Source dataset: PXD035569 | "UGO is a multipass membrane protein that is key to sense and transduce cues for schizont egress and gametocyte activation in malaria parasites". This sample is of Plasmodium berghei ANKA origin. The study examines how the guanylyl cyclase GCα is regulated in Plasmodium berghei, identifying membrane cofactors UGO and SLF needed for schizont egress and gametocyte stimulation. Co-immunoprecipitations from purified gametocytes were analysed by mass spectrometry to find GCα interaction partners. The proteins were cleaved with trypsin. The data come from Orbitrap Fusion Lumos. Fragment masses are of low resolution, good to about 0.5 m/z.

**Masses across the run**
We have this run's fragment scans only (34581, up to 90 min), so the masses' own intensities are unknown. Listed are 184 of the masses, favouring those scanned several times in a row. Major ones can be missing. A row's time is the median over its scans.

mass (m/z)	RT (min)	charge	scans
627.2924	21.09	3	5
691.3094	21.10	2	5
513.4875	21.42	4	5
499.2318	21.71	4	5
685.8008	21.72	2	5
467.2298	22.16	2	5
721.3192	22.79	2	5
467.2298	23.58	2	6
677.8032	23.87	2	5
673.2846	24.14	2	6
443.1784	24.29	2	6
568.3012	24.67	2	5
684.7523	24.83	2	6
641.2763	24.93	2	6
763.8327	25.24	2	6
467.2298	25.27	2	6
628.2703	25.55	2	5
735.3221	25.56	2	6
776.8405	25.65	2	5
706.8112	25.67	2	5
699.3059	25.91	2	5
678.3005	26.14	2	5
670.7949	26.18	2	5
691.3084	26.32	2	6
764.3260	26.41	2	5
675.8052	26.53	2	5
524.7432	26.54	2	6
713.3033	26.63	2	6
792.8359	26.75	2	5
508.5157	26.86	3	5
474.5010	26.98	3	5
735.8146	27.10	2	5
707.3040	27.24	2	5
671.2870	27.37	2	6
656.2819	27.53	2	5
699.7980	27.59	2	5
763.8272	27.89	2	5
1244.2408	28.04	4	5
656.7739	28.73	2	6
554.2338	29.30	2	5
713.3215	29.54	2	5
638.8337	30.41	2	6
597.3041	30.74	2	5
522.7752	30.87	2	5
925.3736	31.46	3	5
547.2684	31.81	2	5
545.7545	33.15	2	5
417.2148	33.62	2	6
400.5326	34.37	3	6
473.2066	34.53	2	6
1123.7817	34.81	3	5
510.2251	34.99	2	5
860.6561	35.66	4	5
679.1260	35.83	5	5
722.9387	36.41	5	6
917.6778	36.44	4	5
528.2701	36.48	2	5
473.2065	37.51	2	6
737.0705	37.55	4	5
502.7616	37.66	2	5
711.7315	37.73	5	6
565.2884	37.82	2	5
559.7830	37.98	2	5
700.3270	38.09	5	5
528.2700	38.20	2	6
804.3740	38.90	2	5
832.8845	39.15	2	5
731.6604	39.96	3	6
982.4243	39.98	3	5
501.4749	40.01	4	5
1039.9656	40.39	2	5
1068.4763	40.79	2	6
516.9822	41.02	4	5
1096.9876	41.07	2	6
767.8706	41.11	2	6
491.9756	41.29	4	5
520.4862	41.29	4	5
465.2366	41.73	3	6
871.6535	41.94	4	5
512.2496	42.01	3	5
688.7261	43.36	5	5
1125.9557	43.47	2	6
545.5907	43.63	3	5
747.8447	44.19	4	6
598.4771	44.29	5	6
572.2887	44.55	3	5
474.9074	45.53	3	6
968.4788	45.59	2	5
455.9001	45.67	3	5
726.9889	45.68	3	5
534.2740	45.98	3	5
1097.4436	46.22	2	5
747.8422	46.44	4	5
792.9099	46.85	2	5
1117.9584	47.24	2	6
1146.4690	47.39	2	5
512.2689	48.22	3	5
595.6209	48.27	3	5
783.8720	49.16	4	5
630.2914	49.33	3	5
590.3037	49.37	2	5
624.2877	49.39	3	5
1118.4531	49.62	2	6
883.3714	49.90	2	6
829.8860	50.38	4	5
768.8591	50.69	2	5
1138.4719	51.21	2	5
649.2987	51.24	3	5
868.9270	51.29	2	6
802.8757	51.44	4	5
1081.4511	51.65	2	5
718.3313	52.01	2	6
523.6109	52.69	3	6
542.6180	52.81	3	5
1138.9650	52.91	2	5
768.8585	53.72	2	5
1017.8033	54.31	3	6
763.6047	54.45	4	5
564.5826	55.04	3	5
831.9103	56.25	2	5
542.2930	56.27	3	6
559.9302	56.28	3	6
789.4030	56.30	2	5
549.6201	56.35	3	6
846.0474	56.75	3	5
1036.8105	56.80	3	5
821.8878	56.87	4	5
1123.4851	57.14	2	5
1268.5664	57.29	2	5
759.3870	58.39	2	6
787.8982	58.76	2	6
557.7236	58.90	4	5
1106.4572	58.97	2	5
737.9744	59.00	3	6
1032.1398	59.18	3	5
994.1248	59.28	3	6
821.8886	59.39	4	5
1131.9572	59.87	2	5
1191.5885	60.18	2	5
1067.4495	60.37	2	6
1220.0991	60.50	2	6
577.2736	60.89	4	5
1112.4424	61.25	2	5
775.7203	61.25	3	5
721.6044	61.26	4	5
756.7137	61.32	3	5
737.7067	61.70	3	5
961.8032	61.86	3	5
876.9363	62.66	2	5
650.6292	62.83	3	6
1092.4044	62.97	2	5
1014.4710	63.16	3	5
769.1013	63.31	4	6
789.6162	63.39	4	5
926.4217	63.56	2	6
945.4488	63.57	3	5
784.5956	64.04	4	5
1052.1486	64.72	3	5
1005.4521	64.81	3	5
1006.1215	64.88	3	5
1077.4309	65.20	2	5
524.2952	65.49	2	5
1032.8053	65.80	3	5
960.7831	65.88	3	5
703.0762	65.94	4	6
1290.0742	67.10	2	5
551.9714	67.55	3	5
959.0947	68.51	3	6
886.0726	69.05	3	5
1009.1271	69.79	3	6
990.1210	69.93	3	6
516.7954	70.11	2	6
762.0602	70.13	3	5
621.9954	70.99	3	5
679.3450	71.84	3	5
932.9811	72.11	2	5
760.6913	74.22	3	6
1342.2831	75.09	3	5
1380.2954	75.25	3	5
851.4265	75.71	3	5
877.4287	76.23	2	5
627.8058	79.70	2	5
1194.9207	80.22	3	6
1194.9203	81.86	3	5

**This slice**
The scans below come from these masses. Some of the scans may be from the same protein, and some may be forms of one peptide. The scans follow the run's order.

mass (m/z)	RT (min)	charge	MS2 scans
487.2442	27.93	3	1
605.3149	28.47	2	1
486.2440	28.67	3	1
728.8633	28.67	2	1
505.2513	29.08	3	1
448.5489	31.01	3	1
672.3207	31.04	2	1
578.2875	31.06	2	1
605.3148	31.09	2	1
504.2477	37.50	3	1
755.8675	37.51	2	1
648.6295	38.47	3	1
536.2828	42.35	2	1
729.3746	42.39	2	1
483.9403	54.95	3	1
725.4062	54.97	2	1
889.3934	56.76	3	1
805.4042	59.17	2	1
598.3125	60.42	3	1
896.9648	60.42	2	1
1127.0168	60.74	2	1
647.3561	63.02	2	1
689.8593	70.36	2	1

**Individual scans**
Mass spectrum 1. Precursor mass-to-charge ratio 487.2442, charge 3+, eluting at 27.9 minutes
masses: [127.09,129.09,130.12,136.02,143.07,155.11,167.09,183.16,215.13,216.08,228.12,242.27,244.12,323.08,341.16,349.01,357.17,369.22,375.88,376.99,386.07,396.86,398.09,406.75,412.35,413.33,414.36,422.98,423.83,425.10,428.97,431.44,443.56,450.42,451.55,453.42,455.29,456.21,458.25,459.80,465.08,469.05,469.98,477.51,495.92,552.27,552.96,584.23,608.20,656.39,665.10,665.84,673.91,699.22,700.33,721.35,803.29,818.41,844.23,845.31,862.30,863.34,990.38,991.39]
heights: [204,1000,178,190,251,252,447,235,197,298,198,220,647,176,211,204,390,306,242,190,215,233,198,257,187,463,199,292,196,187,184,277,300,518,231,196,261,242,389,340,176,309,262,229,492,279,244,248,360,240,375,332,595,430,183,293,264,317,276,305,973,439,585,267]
Sequences that fit:
  INEIKYDENH(+57.02)K | 75%
Assigned peaks: 129.09 (y1-H2O), 136.02 (Y immonium), 228.12 (b2), 323.08 (y2-H2O), 341.16 (y2), 357.17 (b3), 455.29 (y3), 495.92 (y7^2), 552.27 (y8^2), 584.23 (y4), 673.91 (y10^2), 699.22 (y5), 700.33 (y5+i), 862.30 (y6), 863.34 (y6+i), 990.38 (y7), 991.39 (y7+i)

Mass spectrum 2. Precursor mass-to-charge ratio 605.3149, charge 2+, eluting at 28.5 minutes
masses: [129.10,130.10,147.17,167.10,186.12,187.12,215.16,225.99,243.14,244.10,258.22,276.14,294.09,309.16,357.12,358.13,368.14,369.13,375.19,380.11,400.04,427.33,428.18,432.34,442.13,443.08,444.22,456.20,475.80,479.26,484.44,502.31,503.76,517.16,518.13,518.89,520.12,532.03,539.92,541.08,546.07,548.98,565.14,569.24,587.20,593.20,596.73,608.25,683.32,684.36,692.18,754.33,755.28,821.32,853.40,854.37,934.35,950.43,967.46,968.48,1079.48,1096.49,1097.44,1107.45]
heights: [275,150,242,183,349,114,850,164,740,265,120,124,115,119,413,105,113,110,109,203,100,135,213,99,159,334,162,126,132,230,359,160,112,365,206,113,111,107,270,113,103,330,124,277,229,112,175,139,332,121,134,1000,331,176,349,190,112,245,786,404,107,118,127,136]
Sequences that fit:
  LENVANH(+57.02)VEK | 75%
Assigned peaks: 129.10 (y1-H2O), 147.17 (y1), 215.16 (a2), 243.14 (b2), 276.14 (y2), 357.12 (b3), 375.19 (y3), 427.33 (y7^2), 428.18 (a4), 456.20 (b4), 484.44 (y8^2), 548.98 (y9^2), 569.24 (y4), 683.32 (y5), 684.36 (y5+i), 754.33 (y6), 755.28 (y6+i), 853.40 (y7), 854.37 (y7+i), 934.35 (b8), 950.43 (y8-NH3), 967.46 (y8), 968.48 (y8+i), 1079.48 (y9-NH3), 1096.49 (y9)

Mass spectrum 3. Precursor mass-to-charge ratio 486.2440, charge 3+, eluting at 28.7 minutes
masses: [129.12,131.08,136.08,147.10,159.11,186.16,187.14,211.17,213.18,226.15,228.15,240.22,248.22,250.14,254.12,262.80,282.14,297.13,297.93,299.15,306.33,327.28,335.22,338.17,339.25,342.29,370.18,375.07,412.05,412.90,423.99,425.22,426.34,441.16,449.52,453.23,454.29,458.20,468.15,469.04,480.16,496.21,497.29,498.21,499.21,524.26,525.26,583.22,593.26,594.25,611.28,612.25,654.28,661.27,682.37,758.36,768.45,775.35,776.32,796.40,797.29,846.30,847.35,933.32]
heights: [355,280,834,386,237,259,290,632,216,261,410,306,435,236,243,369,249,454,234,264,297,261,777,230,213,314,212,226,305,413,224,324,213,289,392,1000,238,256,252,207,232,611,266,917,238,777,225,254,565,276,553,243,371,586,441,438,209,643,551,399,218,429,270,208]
Sequences that fit:
  ARPQASANYYSTK | 99%
Assigned peaks: 129.12 (y1-H2O), 136.08 (Y immonium), 147.10 (y1), 228.15 (b2), 248.22 (y2), 262.80 (b5^2), 297.13 (a3 or b6-H2O^2), 306.33 (b6^2), 335.22 (y3), 423.99 (y7^2), 453.23 (b4), 454.29 (b4+i), 458.20 (y8-H2O^2), 498.21 (y4), 499.21 (y4+i), 524.26 (b5), 525.26 (b5+i), 611.28 (b6), 612.25 (b6+i), 661.27 (y5), 682.37 (b7), 775.35 (y6), 796.40 (b8), 797.29 (b8+i), 846.30 (y7), 847.35 (y7+i), 933.32 (y8)

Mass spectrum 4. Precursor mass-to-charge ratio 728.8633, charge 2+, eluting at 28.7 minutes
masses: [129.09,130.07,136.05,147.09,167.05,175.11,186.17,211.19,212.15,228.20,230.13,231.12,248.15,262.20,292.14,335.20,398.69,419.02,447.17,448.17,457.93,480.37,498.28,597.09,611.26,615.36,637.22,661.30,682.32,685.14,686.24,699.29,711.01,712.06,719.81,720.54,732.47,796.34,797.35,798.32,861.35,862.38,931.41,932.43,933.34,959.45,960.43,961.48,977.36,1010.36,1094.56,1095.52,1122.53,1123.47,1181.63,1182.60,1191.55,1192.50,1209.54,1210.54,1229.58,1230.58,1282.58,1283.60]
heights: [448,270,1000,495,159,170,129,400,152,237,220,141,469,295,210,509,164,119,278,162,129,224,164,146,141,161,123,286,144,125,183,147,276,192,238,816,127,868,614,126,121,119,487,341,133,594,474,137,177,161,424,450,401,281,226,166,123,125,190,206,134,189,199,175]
Same neutral mass as scan 3, at another charge and at about the same time. The peaks in common include that scan's b6, b7, b8, y1, y2, y3, y4 and y5.
Sequences that fit:
  ARPQASANYYSTK | 99%
Assigned peaks: 129.09 (y1-H2O), 136.05 (Y immonium), 147.09 (y1), 211.19 (b2-NH3), 228.20 (b2), 230.13 (y2-H2O), 248.15 (y2), 335.20 (y3), 398.69 (b8^2), 480.37 (b9^2 or y4-H2O), 498.28 (y4), 611.26 (b6), 615.36 (y11^2), 661.30 (y5), 682.32 (b7), 719.81 (prec-H2O^2), 796.34 (b8), 959.45 (b9), 1122.53 (b10), 1123.47 (b10+i), 1191.55 (b11-H2O), 1192.50 (b11-NH3), 1209.54 (b11), 1229.58 (y11), 1282.58 (a12)

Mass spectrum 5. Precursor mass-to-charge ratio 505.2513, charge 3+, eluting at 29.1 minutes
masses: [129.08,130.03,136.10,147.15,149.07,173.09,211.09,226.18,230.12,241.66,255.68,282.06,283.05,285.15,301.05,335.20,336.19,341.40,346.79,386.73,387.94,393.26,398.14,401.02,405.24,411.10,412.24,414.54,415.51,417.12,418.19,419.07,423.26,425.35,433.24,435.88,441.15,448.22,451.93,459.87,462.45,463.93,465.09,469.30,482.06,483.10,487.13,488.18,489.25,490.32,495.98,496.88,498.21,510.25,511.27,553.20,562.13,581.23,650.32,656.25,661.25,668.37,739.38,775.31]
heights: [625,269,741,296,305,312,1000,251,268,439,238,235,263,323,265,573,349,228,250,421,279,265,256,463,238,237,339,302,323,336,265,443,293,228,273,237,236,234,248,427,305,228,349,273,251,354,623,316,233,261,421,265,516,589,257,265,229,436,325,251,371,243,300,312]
Sequences that fit:
  (+57.02)-ARPQASANYYSTK | 45%
Assigned peaks: 129.08 (b1), 136.10 (Y immonium), 147.15 (y1), 230.12 (y2-H2O), 255.68 (b4^2), 285.15 (b2), 335.20 (y3), 498.21 (y4), 510.25 (b4), 511.27 (b4+i), 661.25 (y5), 668.37 (b6), 739.38 (b7), 775.31 (y6)

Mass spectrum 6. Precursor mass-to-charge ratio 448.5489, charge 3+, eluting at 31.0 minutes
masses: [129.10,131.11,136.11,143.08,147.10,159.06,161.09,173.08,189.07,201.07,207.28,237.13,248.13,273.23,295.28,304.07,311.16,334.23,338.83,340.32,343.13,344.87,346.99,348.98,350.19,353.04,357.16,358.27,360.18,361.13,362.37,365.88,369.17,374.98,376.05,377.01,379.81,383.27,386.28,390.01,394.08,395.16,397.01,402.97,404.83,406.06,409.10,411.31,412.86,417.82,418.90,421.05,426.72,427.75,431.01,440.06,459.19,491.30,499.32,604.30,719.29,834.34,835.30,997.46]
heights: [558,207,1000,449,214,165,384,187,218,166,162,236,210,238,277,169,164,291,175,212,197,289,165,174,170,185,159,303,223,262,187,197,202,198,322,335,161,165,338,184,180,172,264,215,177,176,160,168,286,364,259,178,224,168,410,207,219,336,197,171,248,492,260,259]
Sequences that fit:
  STGTYDDLDKTK | 99%
Assigned peaks: 129.10 (y1-H2O), 136.11 (Y immonium), 147.10 (y1), 161.09 (a2), 189.07 (b2), 248.13 (y2), 304.07 (b6-H2O^2), 346.99 (b4), 360.18 (y6^2), 376.05 (y3), 417.82 (y7^2), 491.30 (y4), 499.32 (y8^2), 604.30 (y5), 719.29 (y6), 834.34 (y7), 997.46 (y8)

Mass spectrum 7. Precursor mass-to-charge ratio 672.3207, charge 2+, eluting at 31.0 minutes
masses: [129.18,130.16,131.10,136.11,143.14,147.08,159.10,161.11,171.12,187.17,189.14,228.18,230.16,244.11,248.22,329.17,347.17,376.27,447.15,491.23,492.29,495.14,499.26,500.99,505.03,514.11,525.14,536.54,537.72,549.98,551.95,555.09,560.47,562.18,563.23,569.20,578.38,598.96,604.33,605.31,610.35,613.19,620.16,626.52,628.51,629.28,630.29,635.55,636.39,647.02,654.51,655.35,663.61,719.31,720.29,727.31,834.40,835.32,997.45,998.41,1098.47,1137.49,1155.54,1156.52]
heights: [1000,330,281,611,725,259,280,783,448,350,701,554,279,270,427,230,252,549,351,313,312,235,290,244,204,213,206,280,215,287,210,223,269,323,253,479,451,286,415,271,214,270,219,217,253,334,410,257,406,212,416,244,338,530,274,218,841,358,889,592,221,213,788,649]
The same neutral mass as scan 6, at another charge and at about the same time. Shared peaks include that scan's y2, y3, y4, y5, y6, y7, y8 and y8^2.
Sequences that fit:
  STGTYDDLDKTK | 99%
Assigned peaks: 129.18 (y1-H2O), 136.11 (Y immonium), 147.08 (y1), 161.11 (a2), 171.12 (b2-H2O), 189.14 (b2), 230.16 (y2-H2O), 248.22 (y2), 329.17 (b4-H2O), 347.17 (b4), 376.27 (y3), 491.23 (y4), 499.26 (y8^2), 549.98 (y9^2), 578.38 (y10^2), 604.33 (y5), 629.28 (y11^2), 663.61 (prec-H2O^2), 719.31 (y6), 720.29 (y6+i), 834.40 (y7), 835.32 (y7+i), 997.45 (y8), 998.41 (y8+i), 1098.47 (y9), 1137.49 (y10-H2O), 1155.54 (y10), 1156.52 (y10+i)

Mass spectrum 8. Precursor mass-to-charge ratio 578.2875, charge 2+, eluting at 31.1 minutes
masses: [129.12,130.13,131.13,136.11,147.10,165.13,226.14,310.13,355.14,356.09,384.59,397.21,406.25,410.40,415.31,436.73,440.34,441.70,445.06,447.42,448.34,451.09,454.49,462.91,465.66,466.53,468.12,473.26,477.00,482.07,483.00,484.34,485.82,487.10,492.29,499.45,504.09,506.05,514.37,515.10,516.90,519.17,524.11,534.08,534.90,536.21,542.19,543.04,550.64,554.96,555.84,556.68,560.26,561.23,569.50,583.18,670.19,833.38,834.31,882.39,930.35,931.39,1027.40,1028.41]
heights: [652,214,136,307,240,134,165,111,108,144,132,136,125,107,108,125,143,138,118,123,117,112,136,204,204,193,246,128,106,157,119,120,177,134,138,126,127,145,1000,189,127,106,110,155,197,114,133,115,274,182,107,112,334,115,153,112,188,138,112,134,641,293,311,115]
Sequences that fit:
  KPPYSN(+0.98)ASYK | 98%
Assigned peaks: 129.12 (y1-H2O), 136.11 (Y immonium), 147.10 (y1), 226.14 (b2), 310.13 (y2), 397.21 (y3), 465.66 (y8^2), 468.12 (y4 or b4-H2O), 514.37 (y9^2), 569.50 (prec-H2O^2), 583.18 (y5), 670.19 (y6), 833.38 (y7), 930.35 (y8), 931.39 (y8+i), 1027.40 (y9), 1028.41 (y9+i)

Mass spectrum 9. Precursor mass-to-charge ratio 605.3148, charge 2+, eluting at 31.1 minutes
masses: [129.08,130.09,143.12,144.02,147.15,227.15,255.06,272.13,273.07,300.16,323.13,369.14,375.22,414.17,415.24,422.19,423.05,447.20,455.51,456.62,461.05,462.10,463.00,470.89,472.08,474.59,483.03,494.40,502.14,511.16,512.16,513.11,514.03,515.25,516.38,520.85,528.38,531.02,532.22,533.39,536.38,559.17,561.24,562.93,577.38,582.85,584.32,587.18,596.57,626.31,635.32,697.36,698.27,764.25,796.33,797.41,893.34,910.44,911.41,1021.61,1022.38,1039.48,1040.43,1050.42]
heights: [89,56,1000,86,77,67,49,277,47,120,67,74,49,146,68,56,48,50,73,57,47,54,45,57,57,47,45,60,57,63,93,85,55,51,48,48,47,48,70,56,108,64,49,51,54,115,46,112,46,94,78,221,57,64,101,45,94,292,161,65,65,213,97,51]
Sequences that fit:
  (+57.02)-LENVANHVEK | 85%
Assigned peaks: 129.08 (y1-H2O), 143.12 (a1), 147.15 (y1), 272.13 (a2), 300.16 (b2), 375.22 (y3), 414.17 (b3), 512.16 (y4), 584.32 (b5), 626.31 (y5), 697.36 (y6), 796.33 (y7), 797.41 (y7+i), 893.34 (y8-NH3), 910.44 (y8), 911.41 (y8+i), 1039.48 (y9), 1040.43 (y9+i)

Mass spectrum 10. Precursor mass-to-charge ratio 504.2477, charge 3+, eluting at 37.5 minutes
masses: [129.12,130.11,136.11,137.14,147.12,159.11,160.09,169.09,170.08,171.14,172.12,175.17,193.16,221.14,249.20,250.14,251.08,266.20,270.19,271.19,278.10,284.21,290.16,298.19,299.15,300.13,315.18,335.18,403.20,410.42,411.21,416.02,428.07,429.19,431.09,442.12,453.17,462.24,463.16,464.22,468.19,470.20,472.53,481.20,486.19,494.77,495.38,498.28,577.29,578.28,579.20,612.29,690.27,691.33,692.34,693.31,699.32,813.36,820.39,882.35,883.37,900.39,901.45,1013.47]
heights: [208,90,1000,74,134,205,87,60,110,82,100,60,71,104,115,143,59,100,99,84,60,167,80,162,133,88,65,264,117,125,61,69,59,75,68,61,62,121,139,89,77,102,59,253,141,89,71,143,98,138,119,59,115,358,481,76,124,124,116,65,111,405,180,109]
Sequences that fit:
  YGNYISNSNTLHK | 99%
Assigned peaks: 129.12 (y1-H2O), 136.11 (Y immonium), 147.12 (y1), 193.16 (a2), 221.14 (b2), 284.21 (y2), 335.18 (b3), 431.09 (y11^3), 470.20 (a4), 481.20 (b4-NH3 or y4-NH3), 612.29 (y5), 699.32 (y6), 813.36 (y7), 900.39 (y8), 901.45 (y8+i), 1013.47 (b9 or y9)

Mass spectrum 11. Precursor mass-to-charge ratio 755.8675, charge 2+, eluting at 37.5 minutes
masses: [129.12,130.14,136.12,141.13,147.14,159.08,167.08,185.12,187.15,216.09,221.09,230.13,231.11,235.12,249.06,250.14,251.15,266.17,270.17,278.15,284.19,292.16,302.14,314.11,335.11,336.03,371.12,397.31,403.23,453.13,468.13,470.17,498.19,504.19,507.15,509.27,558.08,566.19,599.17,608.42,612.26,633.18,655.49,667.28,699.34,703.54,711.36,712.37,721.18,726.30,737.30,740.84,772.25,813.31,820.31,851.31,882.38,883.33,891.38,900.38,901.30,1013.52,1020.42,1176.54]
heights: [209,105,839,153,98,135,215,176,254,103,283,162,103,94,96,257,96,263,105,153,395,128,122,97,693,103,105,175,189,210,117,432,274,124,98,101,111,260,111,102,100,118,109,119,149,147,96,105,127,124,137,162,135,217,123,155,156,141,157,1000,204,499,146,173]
The same neutral mass as scan 10, at another charge and at about the same time. Shared peaks include scan 10's b2, b3, y1, y2, y5, y6, y7 and y8.
Sequences that fit:
  YGNYISNSNTLHK | 99%
Assigned peaks: 129.12 (y1-H2O), 147.14 (y1), 221.09 (b2), 266.17 (y2-H2O), 284.19 (y2), 335.11 (b3), 397.31 (y3), 470.17 (a4), 498.19 (b4 or y4), 612.26 (y5), 699.34 (y6), 813.31 (y7), 882.38 (b8-NH3 or y8-H2O), 900.38 (y8), 901.30 (y8+i), 1013.52 (y9), 1176.54 (y10)

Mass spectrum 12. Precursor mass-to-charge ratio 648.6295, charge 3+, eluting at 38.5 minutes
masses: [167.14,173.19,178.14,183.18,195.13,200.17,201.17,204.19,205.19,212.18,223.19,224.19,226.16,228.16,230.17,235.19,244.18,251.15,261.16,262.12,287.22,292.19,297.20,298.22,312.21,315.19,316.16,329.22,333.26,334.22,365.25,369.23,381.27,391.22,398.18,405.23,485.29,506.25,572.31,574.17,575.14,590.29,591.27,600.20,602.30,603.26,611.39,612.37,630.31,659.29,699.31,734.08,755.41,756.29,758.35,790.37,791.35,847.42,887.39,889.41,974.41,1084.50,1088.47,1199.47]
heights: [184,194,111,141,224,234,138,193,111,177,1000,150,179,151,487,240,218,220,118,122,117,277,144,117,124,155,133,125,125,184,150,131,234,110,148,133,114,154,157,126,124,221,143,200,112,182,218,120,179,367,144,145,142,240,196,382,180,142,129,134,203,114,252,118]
Sequences that fit:
  SYNLSYQNSEVSSSHNK | 99%
Assigned peaks: 223.19 (a2), 251.15 (b2), 261.16 (y2), 398.18 (y3), 485.29 (y4), 572.31 (y5), 659.29 (y6), 734.08 (y13^2), 758.35 (y7), 790.37 (y14^2), 847.42 (y15^2), 887.39 (y8), 974.41 (y9), 1088.47 (y10), 1199.47 (y11-NH3)

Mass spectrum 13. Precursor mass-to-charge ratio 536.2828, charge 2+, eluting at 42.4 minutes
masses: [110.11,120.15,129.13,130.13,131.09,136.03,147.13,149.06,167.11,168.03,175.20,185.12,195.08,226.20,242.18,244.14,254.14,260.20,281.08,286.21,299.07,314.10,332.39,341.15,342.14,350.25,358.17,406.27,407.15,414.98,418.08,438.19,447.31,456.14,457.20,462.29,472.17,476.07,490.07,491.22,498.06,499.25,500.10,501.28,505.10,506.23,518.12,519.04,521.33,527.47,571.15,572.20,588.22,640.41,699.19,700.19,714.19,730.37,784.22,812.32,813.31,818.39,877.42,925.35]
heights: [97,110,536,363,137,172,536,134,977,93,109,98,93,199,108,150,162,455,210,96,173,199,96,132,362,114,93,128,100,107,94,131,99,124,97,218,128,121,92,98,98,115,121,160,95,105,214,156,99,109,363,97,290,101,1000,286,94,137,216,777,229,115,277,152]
Sequences that fit:
  H(+57.02)FNDQILK | 65%
  (+57.02)-HFNDQILK | 25%
Assigned peaks for the first candidate: 120.15 (F immonium), 129.13 (y1-H2O), 147.13 (y1), 167.11 (a1), 242.18 (y2-H2O), 260.20 (y2), 314.10 (a2), 342.14 (b2), 438.19 (b3-H2O), 456.14 (b3), 501.28 (y4), 527.47 (prec-H2O^2), 571.15 (b4), 572.20 (b4+i), 699.19 (b5), 700.19 (b5+i), 730.37 (y6), 812.32 (b6), 813.31 (b6+i), 877.42 (y7), 925.35 (b7)

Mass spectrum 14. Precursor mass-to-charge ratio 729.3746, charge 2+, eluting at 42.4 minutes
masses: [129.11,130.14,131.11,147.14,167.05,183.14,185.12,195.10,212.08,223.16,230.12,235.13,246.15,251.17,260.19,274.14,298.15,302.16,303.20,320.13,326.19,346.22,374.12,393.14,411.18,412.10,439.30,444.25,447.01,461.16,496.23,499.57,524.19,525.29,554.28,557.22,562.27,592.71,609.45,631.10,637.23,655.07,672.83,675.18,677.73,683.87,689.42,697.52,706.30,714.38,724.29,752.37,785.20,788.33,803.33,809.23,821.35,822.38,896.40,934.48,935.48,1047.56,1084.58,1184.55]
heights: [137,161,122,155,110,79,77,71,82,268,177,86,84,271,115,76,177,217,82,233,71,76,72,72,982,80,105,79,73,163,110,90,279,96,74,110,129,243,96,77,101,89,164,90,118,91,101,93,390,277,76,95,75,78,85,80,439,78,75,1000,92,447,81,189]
Sequences that fit:
  LC(+57.02)HIIDGSTSNLK | 99%
Assigned peaks: 129.11 (y1-H2O), 130.14 (y1-NH3), 147.14 (y1), 246.15 (a2), 260.19 (y2), 274.14 (b2), 374.12 (y3), 393.14 (b3-H2O), 411.18 (b3), 412.10 (b3+i), 444.25 (y4-NH3), 461.16 (y4), 496.23 (a4), 524.19 (b4), 525.29 (b4+i), 562.27 (y5), 592.71 (y11^2), 637.23 (b5), 672.83 (y12^2), 706.30 (y7), 724.29 (a6), 752.37 (b6), 803.33 (y8-H2O), 809.23 (b7), 821.35 (y8), 822.38 (y8+i), 896.40 (b8), 934.48 (y9), 935.48 (y9+i), 1047.56 (y10), 1084.58 (b10), 1184.55 (y11)

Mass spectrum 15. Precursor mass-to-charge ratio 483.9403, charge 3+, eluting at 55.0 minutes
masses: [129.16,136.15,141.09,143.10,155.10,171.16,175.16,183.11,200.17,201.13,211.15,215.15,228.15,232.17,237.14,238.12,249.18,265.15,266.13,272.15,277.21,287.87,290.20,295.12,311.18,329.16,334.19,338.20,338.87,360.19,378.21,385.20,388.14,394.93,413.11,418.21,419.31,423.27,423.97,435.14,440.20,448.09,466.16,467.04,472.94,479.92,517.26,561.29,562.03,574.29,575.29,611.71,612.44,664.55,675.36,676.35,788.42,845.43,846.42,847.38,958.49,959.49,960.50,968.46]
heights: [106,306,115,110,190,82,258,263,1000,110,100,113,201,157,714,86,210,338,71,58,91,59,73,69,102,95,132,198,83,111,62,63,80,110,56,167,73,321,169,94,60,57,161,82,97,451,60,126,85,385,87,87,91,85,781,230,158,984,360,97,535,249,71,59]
Sequences that fit:
  NLTYLGITGVKDR | 99%
Assigned peaks: 136.15 (Y immonium), 175.16 (y1), 200.17 (a2), 228.15 (b2), 272.15 (y2-H2O), 287.87 (y5^2), 290.20 (y2), 311.18 (b3-H2O), 329.16 (b3), 338.20 (y6^2), 388.14 (b7^2), 394.93 (y7^2), 418.21 (y3), 423.27 (y8^2), 479.92 (y9^2), 517.26 (y4), 561.29 (y10^2), 574.29 (y5), 575.29 (y5+i), 611.71 (y11^2), 675.36 (y6), 676.35 (y6+i), 788.42 (y7), 845.43 (y8), 846.42 (y8+i), 958.49 (y9), 959.49 (y9+i)

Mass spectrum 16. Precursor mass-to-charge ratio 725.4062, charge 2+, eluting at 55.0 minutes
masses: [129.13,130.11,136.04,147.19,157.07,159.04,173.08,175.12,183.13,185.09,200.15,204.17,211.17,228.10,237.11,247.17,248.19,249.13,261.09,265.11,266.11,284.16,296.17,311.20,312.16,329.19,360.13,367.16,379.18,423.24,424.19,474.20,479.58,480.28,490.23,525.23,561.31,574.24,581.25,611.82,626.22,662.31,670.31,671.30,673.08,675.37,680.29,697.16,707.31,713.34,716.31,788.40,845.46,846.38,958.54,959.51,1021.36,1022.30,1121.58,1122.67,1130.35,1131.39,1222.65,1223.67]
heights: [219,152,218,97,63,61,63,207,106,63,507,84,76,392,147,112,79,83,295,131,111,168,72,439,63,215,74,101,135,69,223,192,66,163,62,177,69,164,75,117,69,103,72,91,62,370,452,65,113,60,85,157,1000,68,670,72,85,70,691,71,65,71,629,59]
Same neutral mass as scan 15, at another charge and at about the same time. The peaks in common include scan 15's y6, y7, y8, y8^2, y9, y9^2, y10^2 and y11^2.
Sequences that fit:
  NLTYLGITGVKDR | 99%
Assigned peaks: 136.04 (Y immonium), 157.07 (y1-H2O), 175.12 (y1), 200.15 (a2), 211.17 (b2-NH3), 228.10 (b2), 311.20 (b3-H2O), 329.19 (b3), 423.24 (y8^2), 474.20 (b4-H2O), 480.28 (y9^2), 561.31 (y10^2), 574.24 (y5), 611.82 (y11^2), 662.31 (b6), 675.37 (y6), 716.31 (prec-H2O^2), 788.40 (y7), 845.46 (y8), 846.38 (y8+i), 958.54 (y9), 959.51 (y9+i), 1121.58 (y10), 1122.67 (y10+i), 1222.65 (y11), 1223.67 (y11+i)

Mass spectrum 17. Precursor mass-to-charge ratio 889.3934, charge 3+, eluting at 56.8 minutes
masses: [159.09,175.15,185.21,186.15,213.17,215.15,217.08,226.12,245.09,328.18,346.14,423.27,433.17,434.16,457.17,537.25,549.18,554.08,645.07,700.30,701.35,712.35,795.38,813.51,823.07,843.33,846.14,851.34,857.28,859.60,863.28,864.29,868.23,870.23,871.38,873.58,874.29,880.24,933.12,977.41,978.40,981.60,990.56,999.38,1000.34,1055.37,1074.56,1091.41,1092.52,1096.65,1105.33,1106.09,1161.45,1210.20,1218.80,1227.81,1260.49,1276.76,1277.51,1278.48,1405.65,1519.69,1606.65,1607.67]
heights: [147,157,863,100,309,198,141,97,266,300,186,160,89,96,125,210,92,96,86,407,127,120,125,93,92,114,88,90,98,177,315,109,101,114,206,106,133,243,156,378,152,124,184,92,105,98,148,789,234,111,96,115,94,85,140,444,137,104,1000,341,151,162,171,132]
Sequences that fit:
  IVDETEDEESNKWNNYYNFTR | 99%
Assigned peaks: 159.09 (W immonium), 175.15 (y1), 185.21 (a2), 213.17 (b2), 328.18 (b3), 423.27 (y3), 457.17 (b4), 537.25 (y4), 700.30 (y5), 701.35 (y5+i), 863.28 (y6), 864.29 (y6+i), 868.23 (y13^2), 933.12 (y14^2), 977.41 (y7), 978.40 (y7+i), 990.56 (y15^2), 1055.37 (y16^2), 1091.41 (y8), 1092.52 (y8+i), 1105.33 (y17^2), 1227.81 (y19^2), 1260.49 (y9-NH3), 1277.51 (y9), 1278.48 (y9+i), 1405.65 (y10), 1519.69 (y11), 1606.65 (y12), 1607.67 (y12+i)

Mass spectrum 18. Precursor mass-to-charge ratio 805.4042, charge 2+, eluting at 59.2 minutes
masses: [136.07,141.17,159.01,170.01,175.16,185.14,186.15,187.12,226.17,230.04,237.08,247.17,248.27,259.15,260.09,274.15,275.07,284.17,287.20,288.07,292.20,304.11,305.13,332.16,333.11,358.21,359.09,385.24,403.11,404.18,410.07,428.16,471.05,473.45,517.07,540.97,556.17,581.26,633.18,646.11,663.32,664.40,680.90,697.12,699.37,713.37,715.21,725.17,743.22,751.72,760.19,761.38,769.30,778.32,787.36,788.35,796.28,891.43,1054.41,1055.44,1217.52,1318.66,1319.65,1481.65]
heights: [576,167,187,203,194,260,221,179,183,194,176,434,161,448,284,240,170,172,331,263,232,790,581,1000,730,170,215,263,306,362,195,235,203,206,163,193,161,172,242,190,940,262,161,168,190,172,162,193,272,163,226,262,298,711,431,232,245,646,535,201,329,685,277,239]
Sequences that fit:
  KYTYYLN(+0.98)NFNLR | 75%
  KYTYYLNNFN(+0.98)LR | 15%
  KYTYYLNN(+0.98)FNLR | 5%
Assigned peaks for the first candidate: 136.07 (Y immonium), 175.16 (y1), 274.15 (b2-H2O), 292.20 (b2), 385.24 (y3-NH3), 556.17 (b4), 663.32 (y5), 664.40 (y5+i), 778.32 (y6), 796.28 (prec-H2O^2), 891.43 (y7), 1054.41 (y8), 1055.44 (y8+i), 1217.52 (y9), 1318.66 (y10), 1319.65 (y10+i), 1481.65 (y11)

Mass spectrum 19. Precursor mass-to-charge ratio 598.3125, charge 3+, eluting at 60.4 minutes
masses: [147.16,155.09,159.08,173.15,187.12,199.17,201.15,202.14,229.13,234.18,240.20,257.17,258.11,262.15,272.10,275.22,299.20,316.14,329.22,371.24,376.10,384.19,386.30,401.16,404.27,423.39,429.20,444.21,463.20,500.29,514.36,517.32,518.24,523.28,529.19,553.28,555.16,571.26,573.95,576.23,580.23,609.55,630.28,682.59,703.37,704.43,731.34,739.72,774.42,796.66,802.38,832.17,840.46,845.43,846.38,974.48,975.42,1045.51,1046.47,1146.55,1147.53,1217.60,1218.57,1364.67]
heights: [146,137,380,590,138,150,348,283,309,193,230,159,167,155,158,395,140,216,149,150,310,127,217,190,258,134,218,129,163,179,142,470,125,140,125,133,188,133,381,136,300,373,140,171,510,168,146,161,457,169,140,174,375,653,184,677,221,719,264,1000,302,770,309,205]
Sequences that fit:
  LSNNFATAEAAWIEKK | 99%
Assigned peaks: 147.16 (y1), 159.08 (W immonium), 173.15 (a2), 201.15 (b2), 257.17 (y2-H2O), 258.11 (y2-NH3), 275.22 (y2), 386.30 (y3-H2O), 401.16 (a4 or b8-H2O^2), 404.27 (y3), 423.39 (y7^2), 429.20 (b4), 500.29 (y4-NH3), 514.36 (y9-H2O^2), 517.32 (y4), 518.24 (y4+i), 523.28 (y9^2), 573.95 (y10^2), 576.23 (b5), 609.55 (y11^2), 703.37 (y5), 704.43 (y5+i), 739.72 (y13^2), 774.42 (y6), 802.38 (b8-NH3), 840.46 (y15^2), 845.43 (y7), 846.38 (y7+i), 974.48 (y8), 975.42 (y8+i), 1045.51 (y9), 1046.47 (y9+i), 1146.55 (y10), 1147.53 (y10+i), 1217.60 (y11), 1218.57 (y11+i), 1364.67 (y12)

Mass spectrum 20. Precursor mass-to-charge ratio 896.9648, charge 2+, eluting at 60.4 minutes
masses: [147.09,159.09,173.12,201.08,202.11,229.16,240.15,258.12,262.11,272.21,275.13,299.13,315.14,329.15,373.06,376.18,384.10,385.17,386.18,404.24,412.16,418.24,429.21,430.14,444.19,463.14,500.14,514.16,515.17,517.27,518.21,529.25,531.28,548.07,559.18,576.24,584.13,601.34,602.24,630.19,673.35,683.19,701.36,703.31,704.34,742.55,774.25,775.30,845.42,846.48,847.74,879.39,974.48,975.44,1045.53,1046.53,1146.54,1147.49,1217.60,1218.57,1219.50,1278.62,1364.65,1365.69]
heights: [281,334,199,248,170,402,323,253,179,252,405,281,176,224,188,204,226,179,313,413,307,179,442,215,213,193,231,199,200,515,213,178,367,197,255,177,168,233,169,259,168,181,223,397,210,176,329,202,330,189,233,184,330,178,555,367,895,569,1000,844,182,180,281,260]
The same neutral mass as scan 19, at another charge and at about the same time. The peaks in common include scan 19's y5, y6, y7, y8, y9, y10, y11 and y12.
Sequences that fit:
  LSNNFATAEAAWIEKK | 99%
Assigned peaks: 147.09 (y1), 159.09 (W immonium), 173.12 (a2), 201.08 (b2), 258.12 (y2-NH3), 275.13 (y2), 315.14 (b3), 386.18 (y3-H2O), 404.24 (y3), 412.16 (b4-NH3), 429.21 (b4), 517.27 (y4), 518.21 (y4+i), 559.18 (b5-NH3), 576.24 (b5), 630.19 (b6-NH3), 703.31 (y5), 704.34 (y5+i), 774.25 (y6), 775.30 (y6+i), 845.42 (y7), 846.48 (y7+i), 974.48 (y8), 975.44 (y8+i), 1045.53 (y9), 1046.53 (y9+i), 1146.54 (y10), 1147.49 (y10+i), 1217.60 (y11), 1218.57 (y11+i), 1364.65 (y12), 1365.69 (y12+i)

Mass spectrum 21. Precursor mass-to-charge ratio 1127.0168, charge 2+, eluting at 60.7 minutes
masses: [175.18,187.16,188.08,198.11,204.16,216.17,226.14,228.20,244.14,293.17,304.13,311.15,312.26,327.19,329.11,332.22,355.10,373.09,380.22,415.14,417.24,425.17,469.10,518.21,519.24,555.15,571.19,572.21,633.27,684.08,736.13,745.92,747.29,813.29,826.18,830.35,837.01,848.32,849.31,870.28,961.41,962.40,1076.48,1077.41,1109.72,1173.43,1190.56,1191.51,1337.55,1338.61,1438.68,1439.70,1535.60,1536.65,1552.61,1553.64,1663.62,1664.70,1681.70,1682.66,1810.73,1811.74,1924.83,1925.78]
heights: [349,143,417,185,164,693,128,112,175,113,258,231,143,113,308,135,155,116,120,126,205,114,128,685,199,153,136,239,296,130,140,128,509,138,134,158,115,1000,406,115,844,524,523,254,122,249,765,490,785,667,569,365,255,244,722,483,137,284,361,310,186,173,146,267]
Sequences that fit:
  NTLNEENTFNDITNDTIER | 99%
Assigned peaks: 175.18 (y1), 188.08 (a2), 198.11 (b2-H2O), 216.17 (b2), 304.13 (y2), 311.15 (b3-H2O), 329.11 (b3), 415.14 (a4), 417.24 (y3), 425.17 (b4-H2O), 518.21 (y4), 519.24 (y4+i), 555.15 (b5-NH3), 572.21 (b5), 633.27 (y5), 684.08 (b6-NH3), 747.29 (y6), 830.35 (y7-H2O), 848.32 (y7), 849.31 (y7+i), 961.41 (y8), 962.40 (y8+i), 1076.48 (y9), 1077.41 (y9+i), 1173.43 (y10-NH3), 1190.56 (y10), 1191.51 (y10+i), 1337.55 (y11), 1338.61 (y11+i), 1438.68 (y12), 1439.70 (y12+i), 1535.60 (y13-NH3), 1536.65 (y13-NH3+i), 1552.61 (y13), 1553.64 (y13+i), 1663.62 (y14-H2O), 1664.70 (y14-NH3), 1681.70 (y14), 1682.66 (y14+i), 1810.73 (y15), 1811.74 (y15+i), 1924.83 (y16)

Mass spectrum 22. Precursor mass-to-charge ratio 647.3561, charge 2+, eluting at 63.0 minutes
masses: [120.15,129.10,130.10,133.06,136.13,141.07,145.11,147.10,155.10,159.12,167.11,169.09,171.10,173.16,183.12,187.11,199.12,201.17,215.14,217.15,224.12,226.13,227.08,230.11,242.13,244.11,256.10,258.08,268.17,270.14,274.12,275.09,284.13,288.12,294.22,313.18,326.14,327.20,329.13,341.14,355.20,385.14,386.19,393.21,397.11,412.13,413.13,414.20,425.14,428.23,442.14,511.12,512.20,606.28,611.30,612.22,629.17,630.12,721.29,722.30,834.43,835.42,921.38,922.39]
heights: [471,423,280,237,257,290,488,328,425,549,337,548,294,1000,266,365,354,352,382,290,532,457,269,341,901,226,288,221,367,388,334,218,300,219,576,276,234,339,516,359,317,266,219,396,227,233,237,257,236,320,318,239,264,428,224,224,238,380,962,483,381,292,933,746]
Sequences that fit:
  ATSLSIN(+0.98)NVVFK | 90%
  ATSLSINN(+0.98)VVFK | 5%
Assigned peaks for the first candidate: 120.15 (F immonium), 129.10 (y1-H2O), 145.11 (a2), 147.10 (y1), 155.10 (b2-H2O), 173.16 (b2), 242.13 (b3-H2O), 294.22 (y2), 355.20 (b4-H2O), 393.21 (y3), 442.14 (b5-H2O), 606.28 (y5), 721.29 (y6), 722.30 (y6+i), 834.43 (y7), 921.38 (y8)

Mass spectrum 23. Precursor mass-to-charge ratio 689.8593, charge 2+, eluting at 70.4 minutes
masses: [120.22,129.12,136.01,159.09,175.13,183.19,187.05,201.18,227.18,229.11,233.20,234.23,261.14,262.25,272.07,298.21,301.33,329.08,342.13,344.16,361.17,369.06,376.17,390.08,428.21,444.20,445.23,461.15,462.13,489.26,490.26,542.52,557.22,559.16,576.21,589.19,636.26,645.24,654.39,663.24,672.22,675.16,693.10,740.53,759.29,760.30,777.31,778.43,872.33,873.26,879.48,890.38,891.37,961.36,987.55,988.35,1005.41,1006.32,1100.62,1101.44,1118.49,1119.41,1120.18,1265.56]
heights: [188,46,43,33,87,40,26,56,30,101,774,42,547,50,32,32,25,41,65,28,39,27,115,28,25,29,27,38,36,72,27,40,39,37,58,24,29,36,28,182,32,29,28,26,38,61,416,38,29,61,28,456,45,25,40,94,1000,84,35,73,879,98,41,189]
Sequences that fit:
  IFIDLNSNTWR | 99%
Assigned peaks: 159.09 (W immonium), 175.13 (y1), 233.20 (a2), 261.14 (b2), 344.16 (y2-NH3), 361.17 (y2), 444.20 (y3-H2O), 461.15 (a4), 489.26 (b4), 490.26 (b4+i), 559.16 (y4-NH3), 576.21 (y4), 645.24 (y5-H2O), 663.24 (y5), 759.29 (y6-H2O), 760.30 (y6-NH3), 777.31 (y6), 778.43 (y6+i), 872.33 (y7-H2O), 890.38 (y7), 891.37 (y7+i), 988.35 (y8-NH3), 1005.41 (y8), 1006.32 (y8+i), 1101.44 (y9-NH3), 1118.49 (y9), 1119.41 (y9+i), 1265.56 (y10)

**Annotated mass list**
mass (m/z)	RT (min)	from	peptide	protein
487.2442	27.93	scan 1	INEIKYDENH(+57.02)K (uncertain)	guanylate cyclase (A0A509ALT1), if the peptide is right
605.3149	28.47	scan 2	LENVANH(+57.02)VEK (uncertain)	guanylate cyclase (A0A509ALT1), if the peptide is right
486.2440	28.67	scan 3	ARPQASANYYSTK	guanylate cyclase (A0A509ALT1)
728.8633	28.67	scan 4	ARPQASANYYSTK	guanylate cyclase (A0A509ALT1)
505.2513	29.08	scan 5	(+57.02)-ARPQASANYYSTK (only a guess)	guanylate cyclase (A0A509ALT1), if the peptide is right
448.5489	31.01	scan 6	STGTYDDLDKTK	guanylate cyclase (A0A509ALT1)
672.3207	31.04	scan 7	STGTYDDLDKTK	guanylate cyclase (A0A509ALT1)
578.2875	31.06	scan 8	KPPYSN(+0.98)ASYK	guanylate cyclase (A0A509ALT1)
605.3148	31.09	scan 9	(+57.02)-LENVANHVEK	guanylate cyclase (A0A509ALT1)
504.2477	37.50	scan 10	YGNYISNSNTLHK	guanylate cyclase (A0A509ALT1)
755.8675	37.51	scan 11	YGNYISNSNTLHK	guanylate cyclase (A0A509ALT1)
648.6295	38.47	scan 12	SYNLSYQNSEVSSSHNK	guanylate cyclase (A0A509ALT1)
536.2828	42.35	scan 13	H(+57.02)FNDQILK (site uncertain)	guanylate cyclase (A0A509ALT1)
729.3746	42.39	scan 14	LC(+57.02)HIIDGSTSNLK	guanylate cyclase (A0A509ALT1)
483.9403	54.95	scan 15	NLTYLGITGVKDR	guanylate cyclase (A0A509ALT1)
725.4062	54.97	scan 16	NLTYLGITGVKDR	guanylate cyclase (A0A509ALT1)
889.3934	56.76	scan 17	IVDETEDEESNKWNNYYNFTR	guanylate cyclase (A0A509ALT1)
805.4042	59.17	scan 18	KYTYYLN(+0.98)NFNLR (site uncertain)	guanylate cyclase (A0A509ALT1)
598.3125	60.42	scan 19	LSNNFATAEAAWIEKK	guanylate cyclase (A0A509ALT1)
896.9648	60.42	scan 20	LSNNFATAEAAWIEKK	guanylate cyclase (A0A509ALT1)
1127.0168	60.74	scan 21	NTLNEENTFNDITNDTIER	guanylate cyclase (A0A509ALT1)
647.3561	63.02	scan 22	ATSLSIN(+0.98)NVVFK (site uncertain)	guanylate cyclase (A0A509ALT1)
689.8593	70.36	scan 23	IFIDLNSNTWR	guanylate cyclase (A0A509ALT1)

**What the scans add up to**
- Scans 3, 4, 6, 7, 8, 9, 10, 11, 12, 13, 14, 15, 16, 17, 18, 19, 20, 21, 22 and 23: 15 peptides of guanylate cyclase (PBANKA_0910300, A0A509ALT1). These scans cover residues 39-54, 176-188, 287-298, 456-467, 575-584, 780-798, 1044-1054, 1173-1185, 1243-1263, 1316-1332, 1350-1361, 1623-1645, 2169-2176 and 2311-2323 of its 3859 residues. Scans 1, 2 and 5 may belong here too.